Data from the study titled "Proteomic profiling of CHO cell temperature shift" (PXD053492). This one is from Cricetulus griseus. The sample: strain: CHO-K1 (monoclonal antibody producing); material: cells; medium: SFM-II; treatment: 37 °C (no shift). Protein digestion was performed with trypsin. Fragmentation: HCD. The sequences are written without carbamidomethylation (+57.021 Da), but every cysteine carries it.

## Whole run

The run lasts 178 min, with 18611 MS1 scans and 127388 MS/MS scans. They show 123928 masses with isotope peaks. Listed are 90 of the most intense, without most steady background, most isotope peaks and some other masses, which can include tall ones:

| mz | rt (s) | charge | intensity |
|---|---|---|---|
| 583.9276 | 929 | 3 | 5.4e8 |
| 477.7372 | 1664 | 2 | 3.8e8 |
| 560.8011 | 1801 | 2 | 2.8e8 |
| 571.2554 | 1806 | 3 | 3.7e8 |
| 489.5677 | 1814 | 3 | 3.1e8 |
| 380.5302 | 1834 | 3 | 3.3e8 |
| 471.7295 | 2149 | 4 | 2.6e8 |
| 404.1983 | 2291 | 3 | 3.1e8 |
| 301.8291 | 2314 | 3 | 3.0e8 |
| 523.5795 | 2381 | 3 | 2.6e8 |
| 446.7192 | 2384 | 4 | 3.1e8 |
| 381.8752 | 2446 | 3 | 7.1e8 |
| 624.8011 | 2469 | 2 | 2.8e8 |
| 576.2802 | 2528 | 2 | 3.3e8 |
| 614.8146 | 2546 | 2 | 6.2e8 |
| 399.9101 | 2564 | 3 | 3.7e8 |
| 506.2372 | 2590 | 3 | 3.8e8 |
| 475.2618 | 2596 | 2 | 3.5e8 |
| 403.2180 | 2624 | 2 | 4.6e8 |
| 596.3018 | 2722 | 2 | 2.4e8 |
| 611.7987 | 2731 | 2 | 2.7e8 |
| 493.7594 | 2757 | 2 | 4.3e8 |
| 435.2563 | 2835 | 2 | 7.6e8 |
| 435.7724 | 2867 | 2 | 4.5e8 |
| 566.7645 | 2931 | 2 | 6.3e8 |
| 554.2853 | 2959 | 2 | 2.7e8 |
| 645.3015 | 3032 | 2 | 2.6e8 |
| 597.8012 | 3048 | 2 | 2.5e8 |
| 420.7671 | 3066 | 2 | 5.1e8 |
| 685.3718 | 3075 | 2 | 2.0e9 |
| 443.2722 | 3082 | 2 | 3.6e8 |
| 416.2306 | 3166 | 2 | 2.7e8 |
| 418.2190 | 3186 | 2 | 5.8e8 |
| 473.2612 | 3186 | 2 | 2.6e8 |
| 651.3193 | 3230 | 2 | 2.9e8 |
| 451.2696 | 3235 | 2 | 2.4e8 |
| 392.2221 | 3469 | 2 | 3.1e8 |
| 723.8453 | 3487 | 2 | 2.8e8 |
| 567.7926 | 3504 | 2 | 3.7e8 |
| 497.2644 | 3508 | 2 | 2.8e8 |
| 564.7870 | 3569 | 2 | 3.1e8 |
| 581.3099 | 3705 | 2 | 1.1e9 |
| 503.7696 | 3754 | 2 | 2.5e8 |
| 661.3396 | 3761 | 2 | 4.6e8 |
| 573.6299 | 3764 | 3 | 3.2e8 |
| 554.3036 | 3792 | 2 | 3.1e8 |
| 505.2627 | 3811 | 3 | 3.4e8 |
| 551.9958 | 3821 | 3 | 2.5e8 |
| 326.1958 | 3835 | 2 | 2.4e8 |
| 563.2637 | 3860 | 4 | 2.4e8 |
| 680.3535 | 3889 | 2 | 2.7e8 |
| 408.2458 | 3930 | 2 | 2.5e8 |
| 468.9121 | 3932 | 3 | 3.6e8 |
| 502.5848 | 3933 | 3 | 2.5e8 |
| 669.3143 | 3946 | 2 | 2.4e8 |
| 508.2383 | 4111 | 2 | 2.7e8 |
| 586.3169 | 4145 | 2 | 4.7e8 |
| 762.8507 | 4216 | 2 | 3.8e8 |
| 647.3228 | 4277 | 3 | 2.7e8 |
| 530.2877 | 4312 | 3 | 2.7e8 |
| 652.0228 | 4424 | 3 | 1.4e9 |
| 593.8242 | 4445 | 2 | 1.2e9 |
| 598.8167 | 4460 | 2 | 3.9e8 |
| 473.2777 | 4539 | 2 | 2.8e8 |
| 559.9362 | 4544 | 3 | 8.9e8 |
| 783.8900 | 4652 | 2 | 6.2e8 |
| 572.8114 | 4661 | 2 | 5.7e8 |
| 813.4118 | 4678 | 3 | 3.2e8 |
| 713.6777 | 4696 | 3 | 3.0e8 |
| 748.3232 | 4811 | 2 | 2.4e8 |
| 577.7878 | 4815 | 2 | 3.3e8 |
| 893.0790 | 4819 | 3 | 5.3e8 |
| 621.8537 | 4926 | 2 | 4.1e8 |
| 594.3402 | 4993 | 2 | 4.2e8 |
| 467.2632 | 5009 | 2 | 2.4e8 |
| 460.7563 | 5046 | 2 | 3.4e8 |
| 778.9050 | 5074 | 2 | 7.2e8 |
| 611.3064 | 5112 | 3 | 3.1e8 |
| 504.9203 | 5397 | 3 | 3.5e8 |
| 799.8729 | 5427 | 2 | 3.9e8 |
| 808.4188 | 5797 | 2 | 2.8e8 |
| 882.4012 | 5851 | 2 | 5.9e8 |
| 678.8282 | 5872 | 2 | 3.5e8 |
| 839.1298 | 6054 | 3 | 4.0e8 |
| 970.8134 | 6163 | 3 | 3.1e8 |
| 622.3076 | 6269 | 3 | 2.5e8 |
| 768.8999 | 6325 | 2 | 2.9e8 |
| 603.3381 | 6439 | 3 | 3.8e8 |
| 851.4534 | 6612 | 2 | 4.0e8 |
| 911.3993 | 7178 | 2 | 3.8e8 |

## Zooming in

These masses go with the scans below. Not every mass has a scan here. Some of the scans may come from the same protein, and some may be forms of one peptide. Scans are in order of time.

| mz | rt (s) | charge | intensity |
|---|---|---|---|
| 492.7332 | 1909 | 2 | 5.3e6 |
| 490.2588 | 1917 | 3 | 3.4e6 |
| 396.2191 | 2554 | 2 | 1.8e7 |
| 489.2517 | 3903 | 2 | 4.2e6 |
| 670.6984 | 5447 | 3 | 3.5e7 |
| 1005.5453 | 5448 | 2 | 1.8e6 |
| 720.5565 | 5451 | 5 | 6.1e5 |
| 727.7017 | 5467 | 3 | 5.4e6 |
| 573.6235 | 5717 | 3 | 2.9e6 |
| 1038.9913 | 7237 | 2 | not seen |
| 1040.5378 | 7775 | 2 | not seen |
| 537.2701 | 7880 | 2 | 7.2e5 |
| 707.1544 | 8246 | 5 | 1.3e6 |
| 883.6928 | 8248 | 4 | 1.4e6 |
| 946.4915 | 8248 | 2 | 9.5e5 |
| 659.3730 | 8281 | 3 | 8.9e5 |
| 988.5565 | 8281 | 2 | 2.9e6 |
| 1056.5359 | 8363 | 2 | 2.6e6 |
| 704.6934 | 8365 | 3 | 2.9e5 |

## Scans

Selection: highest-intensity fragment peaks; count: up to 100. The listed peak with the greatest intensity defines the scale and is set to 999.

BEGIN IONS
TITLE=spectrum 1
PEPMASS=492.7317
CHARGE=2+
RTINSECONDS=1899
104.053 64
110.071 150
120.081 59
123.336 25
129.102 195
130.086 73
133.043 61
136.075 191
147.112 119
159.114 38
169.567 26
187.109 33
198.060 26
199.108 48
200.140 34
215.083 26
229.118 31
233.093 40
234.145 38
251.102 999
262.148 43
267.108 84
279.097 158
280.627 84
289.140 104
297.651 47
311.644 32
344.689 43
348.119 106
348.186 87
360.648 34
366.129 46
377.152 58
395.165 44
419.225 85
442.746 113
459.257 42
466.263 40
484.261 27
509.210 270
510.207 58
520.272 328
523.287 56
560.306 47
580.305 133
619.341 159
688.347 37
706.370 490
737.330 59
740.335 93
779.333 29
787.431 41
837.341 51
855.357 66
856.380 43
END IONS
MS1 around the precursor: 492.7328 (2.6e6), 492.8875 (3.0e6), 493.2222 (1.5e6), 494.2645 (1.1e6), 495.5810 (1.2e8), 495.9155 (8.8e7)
Match: DYSVTANSK
How sure: secure
From: L-lactate dehydrogenase (I79_017480, G3I255)
Peak assignments: 129.102 (y1-H2O); 130.086 (y1-NH3); 136.075 (Imm-Y); 147.112 (y1); 159.114 (int SV-CO); 187.109 (int SV); 234.145 (y2); 251.102 (a2); 279.097 (b2); 344.689 (y7-H2O++); 348.119 (b3-H2O); 348.186 (y3); 366.129 (b3); 419.225 (y4); 520.272 (y5); 619.341 (y6); 706.370 (y7)
Probably mixed in: HEQNIDCGGGYVK, 3+, precursor 492.89. Ions: 267.108 (b2); 395.165 (b3); 466.263 (y4); 509.210 (b4); 523.287 (y5); 580.305 (y6); 740.335 (y7)

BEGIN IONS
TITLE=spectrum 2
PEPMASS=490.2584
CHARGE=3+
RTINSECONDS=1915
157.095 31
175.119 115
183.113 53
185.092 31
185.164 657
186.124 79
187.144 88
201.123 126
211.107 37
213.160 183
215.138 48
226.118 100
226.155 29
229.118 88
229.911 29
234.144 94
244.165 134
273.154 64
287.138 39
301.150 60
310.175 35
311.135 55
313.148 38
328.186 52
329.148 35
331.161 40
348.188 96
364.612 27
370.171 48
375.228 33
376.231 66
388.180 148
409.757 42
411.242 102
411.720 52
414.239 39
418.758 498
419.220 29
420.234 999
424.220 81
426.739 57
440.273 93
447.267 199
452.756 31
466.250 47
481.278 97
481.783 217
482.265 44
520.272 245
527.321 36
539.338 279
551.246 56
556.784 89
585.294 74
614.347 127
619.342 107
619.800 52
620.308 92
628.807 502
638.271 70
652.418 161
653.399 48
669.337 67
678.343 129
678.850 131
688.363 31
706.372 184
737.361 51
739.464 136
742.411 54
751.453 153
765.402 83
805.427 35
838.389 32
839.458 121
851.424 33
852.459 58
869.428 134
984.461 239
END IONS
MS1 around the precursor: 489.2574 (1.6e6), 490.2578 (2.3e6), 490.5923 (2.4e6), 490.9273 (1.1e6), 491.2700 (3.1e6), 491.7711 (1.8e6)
Compared with scan 1, this peptide measures about 484.30 Da heavier. Recurring here: scan 1's y2, y3, y4, y5, y6 and y7.
Match: IVSGKDYSVTANSK
How sure: secure
From: L-lactate dehydrogenase (I79_017480, G3I255)
Peak assignments: 185.164 (a2); 213.160 (b2); 234.144 (y2); 273.154 (int SGK); 301.150 (int GKD); 310.175 (y6++); 331.161 (y3-NH3); 348.188 (y3); 388.180 (int SGKD); 419.220 (y4); 466.250 (b9-H2O++); 520.272 (y5); 556.784 (y10++); 585.294 (y11++); 619.342 (y6); 619.800 (y12-H2O++); 628.807 (y12++); 669.337 (y13-H2O++); 678.343 (y13++); 678.850 (y13++ 13C); 688.363 (y7-H2O); 706.372 (y7); 851.424 (y8-H2O); 869.428 (y8); 984.461 (y9)

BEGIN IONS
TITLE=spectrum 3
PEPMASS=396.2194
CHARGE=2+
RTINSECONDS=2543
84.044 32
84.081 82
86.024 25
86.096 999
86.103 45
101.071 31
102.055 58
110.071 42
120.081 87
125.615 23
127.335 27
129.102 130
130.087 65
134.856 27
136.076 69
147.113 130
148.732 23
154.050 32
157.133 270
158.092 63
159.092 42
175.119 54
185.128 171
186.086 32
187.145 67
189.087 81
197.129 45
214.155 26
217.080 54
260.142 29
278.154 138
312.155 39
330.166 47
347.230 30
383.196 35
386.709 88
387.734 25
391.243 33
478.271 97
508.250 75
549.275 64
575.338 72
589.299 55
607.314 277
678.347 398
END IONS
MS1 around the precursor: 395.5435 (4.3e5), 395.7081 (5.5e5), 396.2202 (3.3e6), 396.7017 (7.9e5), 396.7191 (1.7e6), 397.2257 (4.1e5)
Match: LAESIMK
How sure: secure
From: L-lactate dehydrogenase (I79_017480, G3I255)
Peak assignments: 84.044 (Imm-E-H2O); 84.081 (Imm-K-NH3); 86.096 (Imm-L/I); 102.055 (Imm-E); 129.102 (y1-H2O); 130.087 (y1-NH3); 147.113 (y1); 157.133 (a2); 185.128 (b2); 189.087 (int ES-CO); 217.080 (int ES); 260.142 (y2-H2O); 278.154 (y2); 312.155 (int ESI-H2O); 330.166 (int ESI); 383.196 (b4-H2O); 391.243 (y3); 478.271 (y4); 589.299 (y5-H2O); 607.314 (y5); 678.347 (y6)

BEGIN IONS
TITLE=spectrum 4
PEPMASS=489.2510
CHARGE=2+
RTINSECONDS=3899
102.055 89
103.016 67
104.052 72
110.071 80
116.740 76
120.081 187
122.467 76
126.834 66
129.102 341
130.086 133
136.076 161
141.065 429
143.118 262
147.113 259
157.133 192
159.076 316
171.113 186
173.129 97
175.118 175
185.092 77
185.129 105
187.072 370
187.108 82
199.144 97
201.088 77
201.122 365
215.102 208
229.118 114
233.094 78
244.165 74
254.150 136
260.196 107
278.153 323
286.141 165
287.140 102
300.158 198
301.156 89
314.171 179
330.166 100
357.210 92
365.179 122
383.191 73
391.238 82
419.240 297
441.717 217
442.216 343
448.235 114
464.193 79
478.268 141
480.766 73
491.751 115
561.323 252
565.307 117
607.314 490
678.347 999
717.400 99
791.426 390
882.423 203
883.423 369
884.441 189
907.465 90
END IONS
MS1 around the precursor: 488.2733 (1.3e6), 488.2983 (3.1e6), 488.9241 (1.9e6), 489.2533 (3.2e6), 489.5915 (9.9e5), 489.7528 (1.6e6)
Compared with scan 3, this peptide measures about 186.06 Da heavier. Shared peaks include that scan's y1, y2, y3, y4, y5 and y6.
Match: ADLAESIMK
How sure: secure
From: L-lactate dehydrogenase (I79_017480, G3I255)
Peak assignments: 102.055 (Imm-E); 104.052 (Imm-M); 129.102 (y1-H2O); 130.086 (y1-NH3); 147.113 (y1); 159.076 (a2); 187.072 (b2); 278.153 (y2); 300.158 (b3); 314.171 (int LAE); 330.166 (int ESI); 391.238 (y3); 478.268 (y4); 607.314 (y5); 678.347 (y6); 791.426 (y7)

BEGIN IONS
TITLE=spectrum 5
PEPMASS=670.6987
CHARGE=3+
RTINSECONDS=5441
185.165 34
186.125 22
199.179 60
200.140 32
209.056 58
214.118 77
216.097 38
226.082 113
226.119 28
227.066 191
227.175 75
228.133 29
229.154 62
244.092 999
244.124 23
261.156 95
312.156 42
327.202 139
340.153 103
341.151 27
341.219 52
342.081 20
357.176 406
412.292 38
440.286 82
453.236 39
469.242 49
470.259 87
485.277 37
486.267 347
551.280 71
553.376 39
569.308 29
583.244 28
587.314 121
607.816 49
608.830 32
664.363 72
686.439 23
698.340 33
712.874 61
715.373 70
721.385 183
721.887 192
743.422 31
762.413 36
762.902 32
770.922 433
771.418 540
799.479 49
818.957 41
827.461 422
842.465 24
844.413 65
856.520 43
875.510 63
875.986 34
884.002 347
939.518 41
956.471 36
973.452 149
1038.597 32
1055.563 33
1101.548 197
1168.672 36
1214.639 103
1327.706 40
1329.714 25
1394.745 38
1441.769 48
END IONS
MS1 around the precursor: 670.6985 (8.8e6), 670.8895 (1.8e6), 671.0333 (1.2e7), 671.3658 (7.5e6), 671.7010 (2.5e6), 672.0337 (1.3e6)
Match: DQLIVNLLKEEQTPQNK
How sure: secure
From: L-lactate dehydrogenase (I79_017480, G3I255)
Peak assignments: 186.125 (int VN-CO); 199.179 (int LI-CO); 200.140 (int NL-CO); 214.118 (int VN); 216.097 (a2); 226.082 (b2-H2O); 226.119 (int PQ); 227.066 (b2-NH3); 227.175 (int LI); 228.133 (int NL); 244.092 (b2); 261.156 (y2); 327.202 (int IVN); 340.153 (b3-NH3); 341.219 (int NLL); 357.176 (b3); 440.286 (int LIVN); 453.236 (b4-NH3); 469.242 (y4-NH3); 470.259 (b4); 486.267 (y4); 551.280 (y9++); 569.308 (y5-H2O); 587.314 (y5); 607.816 (y10++); 664.363 (y11++); 698.340 (y6-NH3); 712.874 (y12-NH3++); 715.373 (y6); 721.385 (y12++); 721.887 (y12++ 13C); 762.413 (y13-NH3++); 770.922 (y13++); 771.418 (y13++ 13C); 818.957 (y14-NH3++); 827.461 (y14++); 844.413 (y7); 884.002 (y15++); 939.518 (y16-NH3++); 973.452 (y8); 1101.548 (y9); 1214.639 (y10); 1327.706 (y11); 1441.769 (y12)

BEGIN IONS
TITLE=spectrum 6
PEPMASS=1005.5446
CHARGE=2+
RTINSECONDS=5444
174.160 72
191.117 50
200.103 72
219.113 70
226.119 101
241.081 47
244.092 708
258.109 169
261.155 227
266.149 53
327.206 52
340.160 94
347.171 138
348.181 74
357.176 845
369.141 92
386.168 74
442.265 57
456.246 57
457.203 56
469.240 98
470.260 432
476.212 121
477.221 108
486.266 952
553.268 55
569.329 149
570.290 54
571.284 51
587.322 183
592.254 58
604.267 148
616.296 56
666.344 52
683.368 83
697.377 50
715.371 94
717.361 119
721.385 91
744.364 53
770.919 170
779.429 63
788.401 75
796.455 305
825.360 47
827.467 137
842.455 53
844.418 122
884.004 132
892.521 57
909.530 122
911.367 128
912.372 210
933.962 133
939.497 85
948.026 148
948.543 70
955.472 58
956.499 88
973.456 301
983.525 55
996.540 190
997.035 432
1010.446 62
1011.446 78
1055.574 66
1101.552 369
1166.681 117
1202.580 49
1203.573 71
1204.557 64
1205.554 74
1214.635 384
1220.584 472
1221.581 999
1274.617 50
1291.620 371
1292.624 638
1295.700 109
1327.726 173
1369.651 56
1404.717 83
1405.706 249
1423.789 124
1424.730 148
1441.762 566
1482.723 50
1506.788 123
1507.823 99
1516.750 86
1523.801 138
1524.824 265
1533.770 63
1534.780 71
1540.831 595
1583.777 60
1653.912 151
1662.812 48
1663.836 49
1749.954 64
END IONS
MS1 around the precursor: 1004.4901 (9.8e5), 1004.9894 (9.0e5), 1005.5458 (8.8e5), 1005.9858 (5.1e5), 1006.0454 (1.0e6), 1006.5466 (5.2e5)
Same neutral mass as scan 5, at another charge and at about the same time. The peaks in common include that scan's y9, y10, y11, y12, y12++, y13++, y14++ and y15++.
Match: DQLIVNLLKEEQTPQNK
How sure: secure
From: L-lactate dehydrogenase (I79_017480, G3I255)
Peak assignments: 226.119 (int PQ); 244.092 (b2); 258.109 (int EQ); 261.155 (y2); 340.160 (int PQN); 357.176 (b3); 442.265 (a4); 469.240 (y4-NH3); 470.260 (b4); 486.266 (y4); 569.329 (b5); 570.290 (y5-NH3); 666.344 (b6-NH3); 683.368 (b6); 715.371 (y6); 721.385 (y12++); 770.919 (y13++); 779.429 (b7-NH3); 796.455 (b7); 827.467 (y14++); 844.418 (y7); 884.004 (y15++); 948.026 (y16++); 973.456 (y8); 996.540 (prec-H2O++); 997.035 (prec-NH3++); 1101.552 (y9); 1166.681 (b10); 1214.635 (y10); 1327.726 (y11); 1423.789 (b12); 1424.730 (y12-NH3); 1441.762 (y12); 1523.801 (y13-NH3); 1524.824 (b13); 1540.831 (y13); 1653.912 (y14)
Probably mixed in: FAQEQIAPLVSTMDENSK, 2+, precursor 1004.48. Ions: 219.113 (b2); 347.171 (b3); 476.212 (b4); 592.254 (y5); 604.267 (b5); 1010.446 (y9); 1220.584 (y11); 1291.620 (y12)

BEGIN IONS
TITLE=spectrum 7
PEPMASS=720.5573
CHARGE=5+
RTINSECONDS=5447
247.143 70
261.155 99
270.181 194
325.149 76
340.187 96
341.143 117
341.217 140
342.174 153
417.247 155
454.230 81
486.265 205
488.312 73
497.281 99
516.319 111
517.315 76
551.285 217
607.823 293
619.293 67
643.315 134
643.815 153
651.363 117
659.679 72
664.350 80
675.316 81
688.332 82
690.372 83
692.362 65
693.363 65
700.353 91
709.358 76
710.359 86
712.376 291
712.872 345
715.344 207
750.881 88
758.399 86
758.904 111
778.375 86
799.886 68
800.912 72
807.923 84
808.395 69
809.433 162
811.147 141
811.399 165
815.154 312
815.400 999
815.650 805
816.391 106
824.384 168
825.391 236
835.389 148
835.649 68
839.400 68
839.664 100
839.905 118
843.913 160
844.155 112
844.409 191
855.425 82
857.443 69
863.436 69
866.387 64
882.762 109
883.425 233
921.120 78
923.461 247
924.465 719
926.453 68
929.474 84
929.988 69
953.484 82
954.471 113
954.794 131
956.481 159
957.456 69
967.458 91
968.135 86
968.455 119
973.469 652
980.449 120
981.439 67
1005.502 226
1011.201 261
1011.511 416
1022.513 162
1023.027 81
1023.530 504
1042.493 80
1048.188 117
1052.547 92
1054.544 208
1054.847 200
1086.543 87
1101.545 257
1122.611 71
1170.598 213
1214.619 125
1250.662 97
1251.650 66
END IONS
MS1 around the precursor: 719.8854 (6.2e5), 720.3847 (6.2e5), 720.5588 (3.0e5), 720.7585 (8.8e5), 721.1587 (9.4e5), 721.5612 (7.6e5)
Match: NLNPELGTDTDKEQWNEVHKQVVDSAYEVIK
How sure: probable
From: L-lactate dehydrogenase (I79_017480, G3I255)
Peak assignments: 325.149 (b3-NH3); 340.187 (int PEL); 341.143 (int NPE); 342.174 (b3); 454.230 (y8-NH3++); 488.312 (y4); 651.363 (y5); 758.399 (y13++); 758.904 (y13++ 13C); 778.375 (b14++); 809.433 (y7); 924.465 (y8); 926.453 (a9); 929.474 (y16++); 954.471 (b9); 973.469 (y25+++); 1005.502 (y9-H2O); 1022.513 (y17++); 1023.530 (y9); 1042.493 (b18++); 1086.543 (y18++); 1122.611 (y10); 1250.662 (y11)

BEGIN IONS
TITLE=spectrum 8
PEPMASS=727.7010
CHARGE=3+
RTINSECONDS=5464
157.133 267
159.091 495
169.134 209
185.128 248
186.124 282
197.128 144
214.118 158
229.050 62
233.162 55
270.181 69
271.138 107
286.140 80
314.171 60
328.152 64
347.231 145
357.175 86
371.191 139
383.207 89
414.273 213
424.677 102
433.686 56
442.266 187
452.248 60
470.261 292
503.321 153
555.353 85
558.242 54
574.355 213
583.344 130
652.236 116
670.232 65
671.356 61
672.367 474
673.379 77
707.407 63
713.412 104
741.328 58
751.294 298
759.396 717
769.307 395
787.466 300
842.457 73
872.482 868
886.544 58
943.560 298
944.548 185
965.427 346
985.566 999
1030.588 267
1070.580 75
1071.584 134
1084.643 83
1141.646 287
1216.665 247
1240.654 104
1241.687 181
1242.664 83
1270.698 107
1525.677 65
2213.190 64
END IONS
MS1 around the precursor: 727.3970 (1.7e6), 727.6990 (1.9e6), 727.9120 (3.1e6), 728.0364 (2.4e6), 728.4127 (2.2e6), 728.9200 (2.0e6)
Match: GEHGDSSVPVWSGVNVAGVSLK
How sure: secure
From: L-lactate dehydrogenase (I79_017480, G3I255)
Peak assignments: 159.091 (Imm-W); 271.138 (int GVN); 347.231 (y3); 371.191 (int SSVP); 383.207 (int PVW); 424.677 (b9-H2O++); 433.686 (b9++); 503.321 (y5); 574.355 (y6); 652.236 (b7-H2O); 670.232 (b7); 751.294 (b8-H2O); 769.307 (b8); 787.466 (y8); 886.544 (y9); 943.560 (y10); 965.427 (b10); 1030.588 (y11); 1216.665 (y12)

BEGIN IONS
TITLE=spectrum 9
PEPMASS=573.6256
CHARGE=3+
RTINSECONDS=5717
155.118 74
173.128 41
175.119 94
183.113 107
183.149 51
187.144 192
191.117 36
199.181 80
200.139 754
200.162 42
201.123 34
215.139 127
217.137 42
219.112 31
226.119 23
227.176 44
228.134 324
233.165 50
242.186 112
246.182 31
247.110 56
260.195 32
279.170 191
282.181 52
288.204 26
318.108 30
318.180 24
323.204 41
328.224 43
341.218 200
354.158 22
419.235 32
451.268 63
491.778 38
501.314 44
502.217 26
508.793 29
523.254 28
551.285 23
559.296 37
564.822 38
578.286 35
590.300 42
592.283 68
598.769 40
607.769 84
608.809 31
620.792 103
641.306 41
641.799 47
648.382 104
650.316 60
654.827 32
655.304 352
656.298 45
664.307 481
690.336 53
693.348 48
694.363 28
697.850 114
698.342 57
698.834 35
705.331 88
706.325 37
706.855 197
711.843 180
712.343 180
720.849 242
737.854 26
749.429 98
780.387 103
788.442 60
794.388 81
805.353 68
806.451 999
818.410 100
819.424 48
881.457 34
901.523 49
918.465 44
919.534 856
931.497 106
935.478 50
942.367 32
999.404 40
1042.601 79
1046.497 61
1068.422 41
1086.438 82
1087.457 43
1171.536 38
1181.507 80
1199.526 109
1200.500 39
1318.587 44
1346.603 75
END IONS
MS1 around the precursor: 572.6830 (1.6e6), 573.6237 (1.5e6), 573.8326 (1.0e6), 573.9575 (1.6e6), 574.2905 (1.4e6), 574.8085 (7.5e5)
Match: LKGEMMDLQHGSLFL
How sure: secure
From: L-lactate dehydrogenase (I79_017480, G3I255)
Peak assignments: 242.186 (b2); 279.170 (y2); 282.181 (b3-NH3); 559.296 (b5); 592.283 (b10++); 620.792 (b11++); 655.304 (b12-H2O++); 664.307 (b12++); 690.336 (b6); 711.843 (b13-H2O++); 712.343 (b13-NH3++); 720.849 (b13++); 794.388 (b14++); 805.353 (b7); 1046.497 (b9)

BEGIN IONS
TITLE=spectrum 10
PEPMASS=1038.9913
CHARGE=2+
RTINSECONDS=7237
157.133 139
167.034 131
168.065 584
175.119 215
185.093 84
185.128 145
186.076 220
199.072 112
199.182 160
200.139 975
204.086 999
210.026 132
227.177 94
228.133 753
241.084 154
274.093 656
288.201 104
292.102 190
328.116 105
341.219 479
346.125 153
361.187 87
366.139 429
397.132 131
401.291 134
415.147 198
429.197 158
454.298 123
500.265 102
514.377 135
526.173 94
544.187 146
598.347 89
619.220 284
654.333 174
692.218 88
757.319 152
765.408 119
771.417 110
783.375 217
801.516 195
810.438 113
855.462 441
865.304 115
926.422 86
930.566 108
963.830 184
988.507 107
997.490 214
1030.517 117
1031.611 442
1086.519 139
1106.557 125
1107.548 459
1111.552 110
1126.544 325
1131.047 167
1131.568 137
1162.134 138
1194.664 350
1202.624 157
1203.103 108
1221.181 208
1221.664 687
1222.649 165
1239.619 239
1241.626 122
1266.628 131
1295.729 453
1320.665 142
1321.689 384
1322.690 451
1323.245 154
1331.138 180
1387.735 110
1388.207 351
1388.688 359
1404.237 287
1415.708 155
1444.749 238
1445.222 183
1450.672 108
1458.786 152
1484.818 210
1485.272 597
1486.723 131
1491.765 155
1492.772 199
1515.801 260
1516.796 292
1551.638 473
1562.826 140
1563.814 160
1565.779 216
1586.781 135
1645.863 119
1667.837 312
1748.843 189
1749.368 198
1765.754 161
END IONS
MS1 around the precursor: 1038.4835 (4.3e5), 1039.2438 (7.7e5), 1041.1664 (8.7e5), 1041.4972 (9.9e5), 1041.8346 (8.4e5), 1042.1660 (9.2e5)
Match: (ac)-SESSEGYTYTETSVLLLR
How sure: probable
From: L-lactate dehydrogenase (I79_017480, G3I255)
Peak assignments: 175.119 (y1); 241.084 (b2-H2O); 288.201 (y2); 328.116 (b3-H2O); 346.125 (b3); 401.291 (y3); 415.147 (b4-H2O); 514.377 (y4); 544.187 (b5-H2O); 619.220 (b6); 801.516 (y7); 865.304 (b8-H2O); 930.566 (y8); 1031.611 (y9); 1194.664 (y10); 1295.729 (y11); 1458.786 (y12); 1515.801 (y13); 1516.796 (y13 13C)

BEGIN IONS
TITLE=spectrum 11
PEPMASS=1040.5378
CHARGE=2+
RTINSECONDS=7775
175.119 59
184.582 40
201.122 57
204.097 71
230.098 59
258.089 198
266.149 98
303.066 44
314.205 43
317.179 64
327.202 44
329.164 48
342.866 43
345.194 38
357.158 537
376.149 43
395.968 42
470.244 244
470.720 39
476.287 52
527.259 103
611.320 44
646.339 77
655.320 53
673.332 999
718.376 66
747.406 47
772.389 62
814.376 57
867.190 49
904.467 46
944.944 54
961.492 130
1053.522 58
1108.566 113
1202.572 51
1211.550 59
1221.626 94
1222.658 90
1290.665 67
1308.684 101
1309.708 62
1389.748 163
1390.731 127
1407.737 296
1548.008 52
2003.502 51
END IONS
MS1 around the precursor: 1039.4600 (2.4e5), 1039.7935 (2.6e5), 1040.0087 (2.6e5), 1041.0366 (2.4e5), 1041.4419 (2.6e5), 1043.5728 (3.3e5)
Match: GLYGIKDDVFLSVPCVLGQ
How sure: probable
From: L-lactate dehydrogenase (I79_017480, G3I255)
Peak assignments: 201.122 (int LS); 204.097 (y2); 258.089 (int PC); 317.179 (y3); 357.158 (int VPC); 470.244 (int PCVL); 527.259 (int PCVLG); 611.320 (b11++); 646.339 (b12-NH3++); 673.332 (y6); 747.406 (b7); 772.389 (y7); 961.492 (b9); 1108.566 (b10); 1290.665 (b12-H2O); 1308.684 (b12); 1389.748 (b13-H2O); 1390.731 (b13-NH3); 1407.737 (b13)

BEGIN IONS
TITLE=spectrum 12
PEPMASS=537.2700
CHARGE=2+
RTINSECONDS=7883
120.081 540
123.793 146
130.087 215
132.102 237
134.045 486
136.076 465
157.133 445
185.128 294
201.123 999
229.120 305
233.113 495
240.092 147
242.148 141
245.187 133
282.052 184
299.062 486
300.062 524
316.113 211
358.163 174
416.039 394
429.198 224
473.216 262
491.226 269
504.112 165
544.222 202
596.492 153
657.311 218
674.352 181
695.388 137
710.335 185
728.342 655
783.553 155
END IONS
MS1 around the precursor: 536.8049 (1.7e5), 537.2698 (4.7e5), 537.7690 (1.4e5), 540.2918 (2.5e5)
Match: DLADELALVD
How sure: secure
From: L-lactate dehydrogenase (I79_017480, G3I255)
Peak assignments: 134.045 (y1); 201.123 (a2); 229.120 (b2); 233.113 (y2); 316.113 (int ADE); 358.163 (int DEL); 429.198 (int LADE); 544.222 (b5); 657.311 (b6); 710.335 (b7-H2O); 728.342 (b7)

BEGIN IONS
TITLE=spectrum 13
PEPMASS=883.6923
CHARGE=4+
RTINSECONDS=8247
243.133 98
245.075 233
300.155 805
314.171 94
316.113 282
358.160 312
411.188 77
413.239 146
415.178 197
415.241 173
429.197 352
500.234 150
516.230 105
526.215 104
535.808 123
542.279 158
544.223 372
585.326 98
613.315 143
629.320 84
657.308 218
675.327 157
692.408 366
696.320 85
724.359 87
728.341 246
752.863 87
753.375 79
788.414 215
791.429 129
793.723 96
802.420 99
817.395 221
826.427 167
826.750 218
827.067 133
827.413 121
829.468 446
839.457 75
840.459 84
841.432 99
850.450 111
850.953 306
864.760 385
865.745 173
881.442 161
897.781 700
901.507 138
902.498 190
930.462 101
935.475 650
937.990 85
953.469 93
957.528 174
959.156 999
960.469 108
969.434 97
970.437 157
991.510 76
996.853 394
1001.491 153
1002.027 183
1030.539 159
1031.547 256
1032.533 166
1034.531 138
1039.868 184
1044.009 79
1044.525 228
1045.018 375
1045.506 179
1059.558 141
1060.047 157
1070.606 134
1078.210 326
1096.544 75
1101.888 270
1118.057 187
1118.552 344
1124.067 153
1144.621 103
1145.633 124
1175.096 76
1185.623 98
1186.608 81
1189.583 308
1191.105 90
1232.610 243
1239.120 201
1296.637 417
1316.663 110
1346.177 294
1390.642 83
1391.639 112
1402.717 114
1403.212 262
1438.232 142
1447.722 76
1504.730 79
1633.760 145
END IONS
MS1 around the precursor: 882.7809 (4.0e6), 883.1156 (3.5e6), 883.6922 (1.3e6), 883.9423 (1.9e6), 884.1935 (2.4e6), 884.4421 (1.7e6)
Relative to scan 12, this peptide measures about 2458.21 Da heavier. Recurring here: that scan's b5, b6 and b7.
Match: DLADELALVDVMEDKLKGEMMDLQHGSLFLR
How sure: secure
From: L-lactate dehydrogenase (I79_017480, G3I255)
Peak assignments: 243.133 (int EL); 245.075 (int DE); 300.155 (b3); 314.171 (int ELA); 316.113 (int ADE); 358.160 (int DEL); 415.178 (b4); 415.241 (y7++); 429.197 (int LADE); 516.230 (a5); 526.215 (b5-H2O); 535.808 (y9++); 544.223 (b5); 657.308 (b6); 692.408 (y6); 724.359 (y12++); 728.341 (b7); 817.395 (y14++); 826.427 (y21+++); 829.468 (y7); 841.432 (b8); 864.760 (y22+++); 881.442 (y15++); 897.781 (y23+++); 935.475 (y24+++); 937.990 (y16++); 957.528 (y8); 959.156 (y25+++); 996.853 (y26+++); 1002.027 (y17++); 1039.868 (y27+++); 1059.558 (y18++); 1070.606 (y9); 1078.210 (y28+++); 1101.888 (y29+++); 1124.067 (y19++); 1185.623 (y10); 1189.583 (y20++); 1239.120 (y21++); 1296.637 (y22++); 1316.663 (y11); 1346.177 (y23++); 1402.717 (y24++); 1403.212 (y24++ 13C); 1438.232 (y25++); 1447.722 (y12); 1633.760 (y14)

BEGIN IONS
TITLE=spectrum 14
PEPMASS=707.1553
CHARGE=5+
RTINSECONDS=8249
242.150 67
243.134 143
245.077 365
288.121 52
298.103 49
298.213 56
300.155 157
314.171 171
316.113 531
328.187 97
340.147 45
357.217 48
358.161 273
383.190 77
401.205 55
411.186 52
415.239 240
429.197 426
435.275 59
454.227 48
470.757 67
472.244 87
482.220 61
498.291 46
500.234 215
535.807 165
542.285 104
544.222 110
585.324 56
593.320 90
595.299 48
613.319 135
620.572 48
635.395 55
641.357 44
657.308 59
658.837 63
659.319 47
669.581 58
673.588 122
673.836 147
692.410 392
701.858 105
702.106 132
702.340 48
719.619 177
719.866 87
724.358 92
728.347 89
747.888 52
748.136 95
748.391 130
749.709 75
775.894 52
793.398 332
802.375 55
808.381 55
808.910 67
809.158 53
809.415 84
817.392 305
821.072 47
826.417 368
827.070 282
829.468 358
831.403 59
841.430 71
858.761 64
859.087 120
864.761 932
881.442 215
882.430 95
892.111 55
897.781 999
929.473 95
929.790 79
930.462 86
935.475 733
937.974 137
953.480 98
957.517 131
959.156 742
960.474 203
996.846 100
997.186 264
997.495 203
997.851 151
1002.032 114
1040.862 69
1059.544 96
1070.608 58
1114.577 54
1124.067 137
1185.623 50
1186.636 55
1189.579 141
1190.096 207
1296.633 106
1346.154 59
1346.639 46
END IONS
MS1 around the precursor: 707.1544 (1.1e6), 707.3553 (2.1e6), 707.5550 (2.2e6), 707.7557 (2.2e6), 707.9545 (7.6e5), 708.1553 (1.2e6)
The same neutral mass as scan 13, at another charge and at about the same time. The peaks in common include that scan's y21+++, y22++, y22+++, y23++, y23+++, y24+++, y25+++ and y26+++.
Match: DLADELALVDVMEDKLKGEMMDLQHGSLFLR
How sure: secure
From: L-lactate dehydrogenase (I79_017480, G3I255)
Peak assignments: 242.150 (int LQ); 243.134 (int EL); 245.077 (int DE); 298.103 (int ADE-H2O); 298.213 (int LAL); 300.155 (b3); 314.171 (int ELA); 316.113 (int ADE); 328.187 (int LVD); 340.147 (int DEL-H2O); 358.161 (int DEL); 415.239 (y7++); 429.197 (int LADE); 435.275 (y3); 470.757 (y8-NH3++); 535.807 (y9++); 544.222 (b5); 593.320 (y10++); 635.395 (y5); 657.308 (b6); 658.837 (y11++); 692.410 (y6); 724.358 (y12++); 728.347 (b7); 749.709 (y19+++); 793.398 (y20+++); 808.381 (y14-H2O++); 817.392 (y14++); 826.417 (y21+++); 829.468 (y7); 841.430 (b8); 859.087 (b23+++); 864.761 (y22+++); 881.442 (y15++); 897.781 (y23+++); 929.473 (y16-NH3++); 935.475 (y24+++); 937.974 (y16++); 957.517 (y8); 959.156 (y25+++); 996.846 (y26+++); 997.186 (y26+++ 13C); 1002.032 (y17++); 1059.544 (y18++); 1070.608 (y9); 1124.067 (y19++); 1185.623 (y10); 1186.636 (y10 13C); 1189.579 (y20++); 1296.633 (y22++); 1346.154 (y23++)

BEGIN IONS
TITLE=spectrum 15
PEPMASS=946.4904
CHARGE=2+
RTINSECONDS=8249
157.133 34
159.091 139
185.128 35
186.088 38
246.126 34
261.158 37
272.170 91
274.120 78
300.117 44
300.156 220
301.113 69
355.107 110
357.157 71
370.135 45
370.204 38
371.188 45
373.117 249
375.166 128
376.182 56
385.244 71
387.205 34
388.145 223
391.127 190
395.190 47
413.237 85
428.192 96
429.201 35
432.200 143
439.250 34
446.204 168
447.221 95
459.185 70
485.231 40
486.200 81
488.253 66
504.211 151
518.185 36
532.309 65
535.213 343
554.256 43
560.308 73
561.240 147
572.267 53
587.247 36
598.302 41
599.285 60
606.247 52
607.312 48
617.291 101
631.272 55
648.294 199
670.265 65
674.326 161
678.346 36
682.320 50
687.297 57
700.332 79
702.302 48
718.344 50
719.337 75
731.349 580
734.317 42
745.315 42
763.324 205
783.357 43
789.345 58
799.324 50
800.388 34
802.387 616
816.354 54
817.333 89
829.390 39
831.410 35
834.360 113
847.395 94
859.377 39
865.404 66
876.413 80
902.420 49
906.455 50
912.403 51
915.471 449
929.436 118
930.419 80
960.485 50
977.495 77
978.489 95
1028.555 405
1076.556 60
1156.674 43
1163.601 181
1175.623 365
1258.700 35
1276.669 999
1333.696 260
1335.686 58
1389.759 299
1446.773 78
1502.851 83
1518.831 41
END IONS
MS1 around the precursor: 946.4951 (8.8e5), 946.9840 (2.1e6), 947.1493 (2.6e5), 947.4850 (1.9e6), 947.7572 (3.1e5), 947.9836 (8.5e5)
Match: TSWAIGLSVADLAESIMK
How sure: secure
From: L-lactate dehydrogenase (I79_017480, G3I255)
Peak assignments: 159.091 (Imm-W); 300.156 (int ADL); 357.157 (b3-H2O); 371.188 (int ADLA); 375.166 (b3); 428.192 (b4-H2O); 446.204 (b4); 598.302 (b6-H2O); 607.312 (y5); 678.346 (y6); 906.455 (y8); 960.485 (y9-NH3); 977.495 (y9); 1076.556 (y10); 1163.601 (y11); 1276.669 (y12); 1333.696 (y13); 1446.773 (y14)

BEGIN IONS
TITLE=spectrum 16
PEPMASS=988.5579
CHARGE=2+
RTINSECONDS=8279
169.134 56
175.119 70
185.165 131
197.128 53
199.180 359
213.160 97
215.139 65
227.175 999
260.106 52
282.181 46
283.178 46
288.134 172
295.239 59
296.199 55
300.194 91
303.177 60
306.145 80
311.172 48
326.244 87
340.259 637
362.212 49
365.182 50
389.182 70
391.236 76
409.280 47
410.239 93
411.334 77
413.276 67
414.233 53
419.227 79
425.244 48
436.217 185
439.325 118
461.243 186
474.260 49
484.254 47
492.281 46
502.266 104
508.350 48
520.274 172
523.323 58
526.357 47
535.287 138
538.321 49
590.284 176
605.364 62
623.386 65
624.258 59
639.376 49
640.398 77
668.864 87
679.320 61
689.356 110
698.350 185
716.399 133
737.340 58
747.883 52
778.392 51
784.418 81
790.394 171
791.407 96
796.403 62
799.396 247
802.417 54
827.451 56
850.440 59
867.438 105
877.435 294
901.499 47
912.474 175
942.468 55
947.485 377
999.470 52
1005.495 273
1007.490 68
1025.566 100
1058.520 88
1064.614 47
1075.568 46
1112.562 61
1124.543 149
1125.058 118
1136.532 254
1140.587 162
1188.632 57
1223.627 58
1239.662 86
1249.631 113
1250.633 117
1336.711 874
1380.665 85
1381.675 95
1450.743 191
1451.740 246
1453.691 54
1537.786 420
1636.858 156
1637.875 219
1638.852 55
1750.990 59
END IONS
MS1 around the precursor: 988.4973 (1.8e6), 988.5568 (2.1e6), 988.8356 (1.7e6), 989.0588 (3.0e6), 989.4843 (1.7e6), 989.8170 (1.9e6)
Match: LLIVSNPVDILTYMAWK
How sure: probable
From: a variant or close relative of L-lactate dehydrogenase (I79_017480, G3I255)
Peak assignments: 199.180 (a2); 227.175 (b2); 300.194 (int IVS); 311.172 (int NPV); 340.259 (b3); 411.334 (a4); 425.244 (int PVDI); 439.325 (b4); 508.350 (b5-H2O); 526.357 (b5); 623.386 (b6-NH3); 639.376 (int PVDILT); 640.398 (b6); 668.864 (y11++); 698.350 (y5); 799.396 (y6); 912.474 (y7); 1025.566 (y8); 1064.614 (b10); 1140.587 (y9); 1239.662 (y10); 1336.711 (y11); 1450.743 (y12); 1451.740 (y12 13C); 1537.786 (y13); 1636.858 (y14); 1637.875 (y14 13C)
Probably mixed in: ASFITPVPGGVGPMTVAMLMQSTVESAQR, 3+, precursor 988.16. Ions: 175.119 (y1); 306.145 (b3); 716.399 (b7); 1249.631 (y11); 1380.665 (y12)

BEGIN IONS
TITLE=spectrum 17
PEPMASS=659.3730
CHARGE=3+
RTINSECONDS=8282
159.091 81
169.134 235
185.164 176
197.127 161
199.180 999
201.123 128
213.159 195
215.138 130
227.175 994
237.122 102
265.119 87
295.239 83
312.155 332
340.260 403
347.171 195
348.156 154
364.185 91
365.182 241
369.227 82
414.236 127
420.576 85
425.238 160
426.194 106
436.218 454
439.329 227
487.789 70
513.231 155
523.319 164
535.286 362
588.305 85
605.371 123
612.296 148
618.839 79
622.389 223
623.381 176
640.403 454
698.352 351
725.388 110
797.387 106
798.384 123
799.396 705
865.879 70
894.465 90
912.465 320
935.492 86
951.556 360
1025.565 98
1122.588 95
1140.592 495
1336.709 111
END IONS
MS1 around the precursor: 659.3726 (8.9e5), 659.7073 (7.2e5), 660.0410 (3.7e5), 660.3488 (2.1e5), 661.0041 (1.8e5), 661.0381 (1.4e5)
Same neutral mass as scan 16, at another charge and at about the same time. Shared peaks include that scan's b3, b4, b6, y6, y7, y8, y9 and y11.
Match: LLIVSNPVDILTYMAWK
How sure: probable
From: a variant or close relative of L-lactate dehydrogenase (I79_017480, G3I255)
Peak assignments: 159.091 (Imm-W); 169.134 (int PV-CO); 185.164 (int IV-CO); 197.127 (int PV); 199.180 (a2); 213.159 (int IV); 215.138 (int LT); 227.175 (b2); 237.122 (int TY-CO); 265.119 (int TY); 312.155 (int PVD); 340.260 (b3); 414.236 (int IVSN); 425.238 (int PVDI); 439.329 (b4); 622.389 (b6-H2O); 623.381 (b6-NH3); 640.403 (b6); 799.396 (y6); 894.465 (y7-H2O); 912.465 (y7); 951.556 (b9); 1025.565 (y8); 1140.592 (y9); 1336.709 (y11)

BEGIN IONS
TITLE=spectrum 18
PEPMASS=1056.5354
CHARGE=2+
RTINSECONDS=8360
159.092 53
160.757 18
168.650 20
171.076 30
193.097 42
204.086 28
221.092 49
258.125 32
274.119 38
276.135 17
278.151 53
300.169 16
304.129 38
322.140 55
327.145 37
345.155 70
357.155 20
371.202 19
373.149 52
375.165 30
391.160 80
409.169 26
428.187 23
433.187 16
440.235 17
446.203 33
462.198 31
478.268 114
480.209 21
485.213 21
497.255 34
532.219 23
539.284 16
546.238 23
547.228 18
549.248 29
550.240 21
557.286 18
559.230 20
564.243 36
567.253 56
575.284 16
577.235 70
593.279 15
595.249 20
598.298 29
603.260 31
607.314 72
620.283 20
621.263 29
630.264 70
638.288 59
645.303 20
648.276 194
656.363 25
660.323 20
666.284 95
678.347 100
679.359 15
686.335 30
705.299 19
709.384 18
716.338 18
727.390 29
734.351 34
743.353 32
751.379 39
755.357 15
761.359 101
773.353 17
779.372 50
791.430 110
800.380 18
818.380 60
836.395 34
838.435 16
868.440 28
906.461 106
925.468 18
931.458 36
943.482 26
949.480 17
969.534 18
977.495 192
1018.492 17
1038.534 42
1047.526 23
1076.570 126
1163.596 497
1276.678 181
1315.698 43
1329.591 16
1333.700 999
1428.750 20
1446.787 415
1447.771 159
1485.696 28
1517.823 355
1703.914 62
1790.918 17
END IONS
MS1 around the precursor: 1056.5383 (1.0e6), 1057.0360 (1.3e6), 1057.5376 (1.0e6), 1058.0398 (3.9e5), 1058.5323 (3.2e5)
Compared with scan 15, the neutral mass is about 220.09 Da heavier. Shared peaks include that scan's y6, y8, y9, y10, y11, y12, y13 and y14. Moved by the same mass: scan 15's b3 to 595.249 (b5 here), b4 to 666.284 (b6 here).
Match: GYTSWAIGLSVADLAESIMK
How sure: secure
From: L-lactate dehydrogenase (I79_017480, G3I255)
Peak assignments: 159.092 (Imm-W); 193.097 (a2); 221.092 (b2); 258.125 (int WA); 274.119 (int SW); 278.151 (y2); 304.129 (b3-H2O); 322.140 (b3); 327.145 (int SWA-H2O); 345.155 (int SWA); 357.155 (int TSW-H2O); 375.165 (int TSW); 391.160 (b4-H2O); 409.169 (b4); 446.203 (int TSWA); 478.268 (y4); 567.253 (a5); 577.235 (b5-H2O); 595.249 (b5); 607.314 (y5); 638.288 (a6); 648.276 (b6-H2O); 666.284 (b6); 678.347 (y6); 751.379 (a7); 761.359 (b7-H2O); 779.372 (b7); 791.430 (y7); 818.380 (b8-H2O); 836.395 (b8); 906.461 (y8); 931.458 (b9-H2O); 949.480 (b9); 977.495 (y9); 1018.492 (b10-H2O); 1047.526 (prec-H2O++); 1076.570 (y10); 1163.596 (y11); 1276.678 (y12); 1315.698 (y13-H2O); 1333.700 (y13); 1446.787 (y14); 1517.823 (y15); 1703.914 (y16); 1790.918 (y17)

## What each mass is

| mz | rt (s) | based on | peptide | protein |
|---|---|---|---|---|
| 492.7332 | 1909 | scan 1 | DYSVTANSK | L-lactate dehydrogenase (G3I255) |
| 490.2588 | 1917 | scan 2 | IVSGKDYSVTANSK | L-lactate dehydrogenase (G3I255) |
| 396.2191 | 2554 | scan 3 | LAESIMK | L-lactate dehydrogenase (G3I255) |
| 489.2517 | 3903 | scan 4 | ADLAESIMK | L-lactate dehydrogenase (G3I255) |
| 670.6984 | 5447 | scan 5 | DQLIVNLLKEEQTPQNK | L-lactate dehydrogenase (G3I255) |
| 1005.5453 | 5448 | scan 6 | DQLIVNLLKEEQTPQNK | L-lactate dehydrogenase (G3I255) |
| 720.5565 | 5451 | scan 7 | NLNPELGTDTDKEQWNEVHKQVVDSAYEVIK | L-lactate dehydrogenase (G3I255) |
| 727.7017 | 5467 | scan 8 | GEHGDSSVPVWSGVNVAGVSLK | L-lactate dehydrogenase (G3I255) |
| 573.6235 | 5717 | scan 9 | LKGEMMDLQHGSLFL | L-lactate dehydrogenase (G3I255) |
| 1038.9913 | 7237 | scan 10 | (ac)-SESSEGYTYTETSVLLLR | L-lactate dehydrogenase (G3I255) |
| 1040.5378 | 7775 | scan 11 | GLYGIKDDVFLSVPCVLGQ | L-lactate dehydrogenase (G3I255) |
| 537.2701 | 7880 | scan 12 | DLADELALVD | L-lactate dehydrogenase (G3I255) |
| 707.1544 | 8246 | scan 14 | DLADELALVDVMEDKLKGEMMDLQHGSLFLR | L-lactate dehydrogenase (G3I255) |
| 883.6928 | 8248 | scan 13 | DLADELALVDVMEDKLKGEMMDLQHGSLFLR | L-lactate dehydrogenase (G3I255) |
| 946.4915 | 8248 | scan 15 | TSWAIGLSVADLAESIMK | L-lactate dehydrogenase (G3I255) |
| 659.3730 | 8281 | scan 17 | LLIVSNPVDILTYMAWK | a variant or close relative of L-lactate dehydrogenase (G3I255) |
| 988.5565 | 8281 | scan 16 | LLIVSNPVDILTYMAWK | a variant or close relative of L-lactate dehydrogenase (G3I255) |
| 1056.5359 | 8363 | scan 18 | GYTSWAIGLSVADLAESIMK | L-lactate dehydrogenase (G3I255) |
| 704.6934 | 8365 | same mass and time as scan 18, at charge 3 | GYTSWAIGLSVADLAESIMK | L-lactate dehydrogenase (G3I255) |

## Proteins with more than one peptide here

- Scans 1, 2, 3, 4, 5, 6, 7, 8, 9, 10, 11, 12, 13, 14, 15, 16, 17 and 18: 15 peptides of L-lactate dehydrogenase (I79_017480, G3I255) or of its close relatives.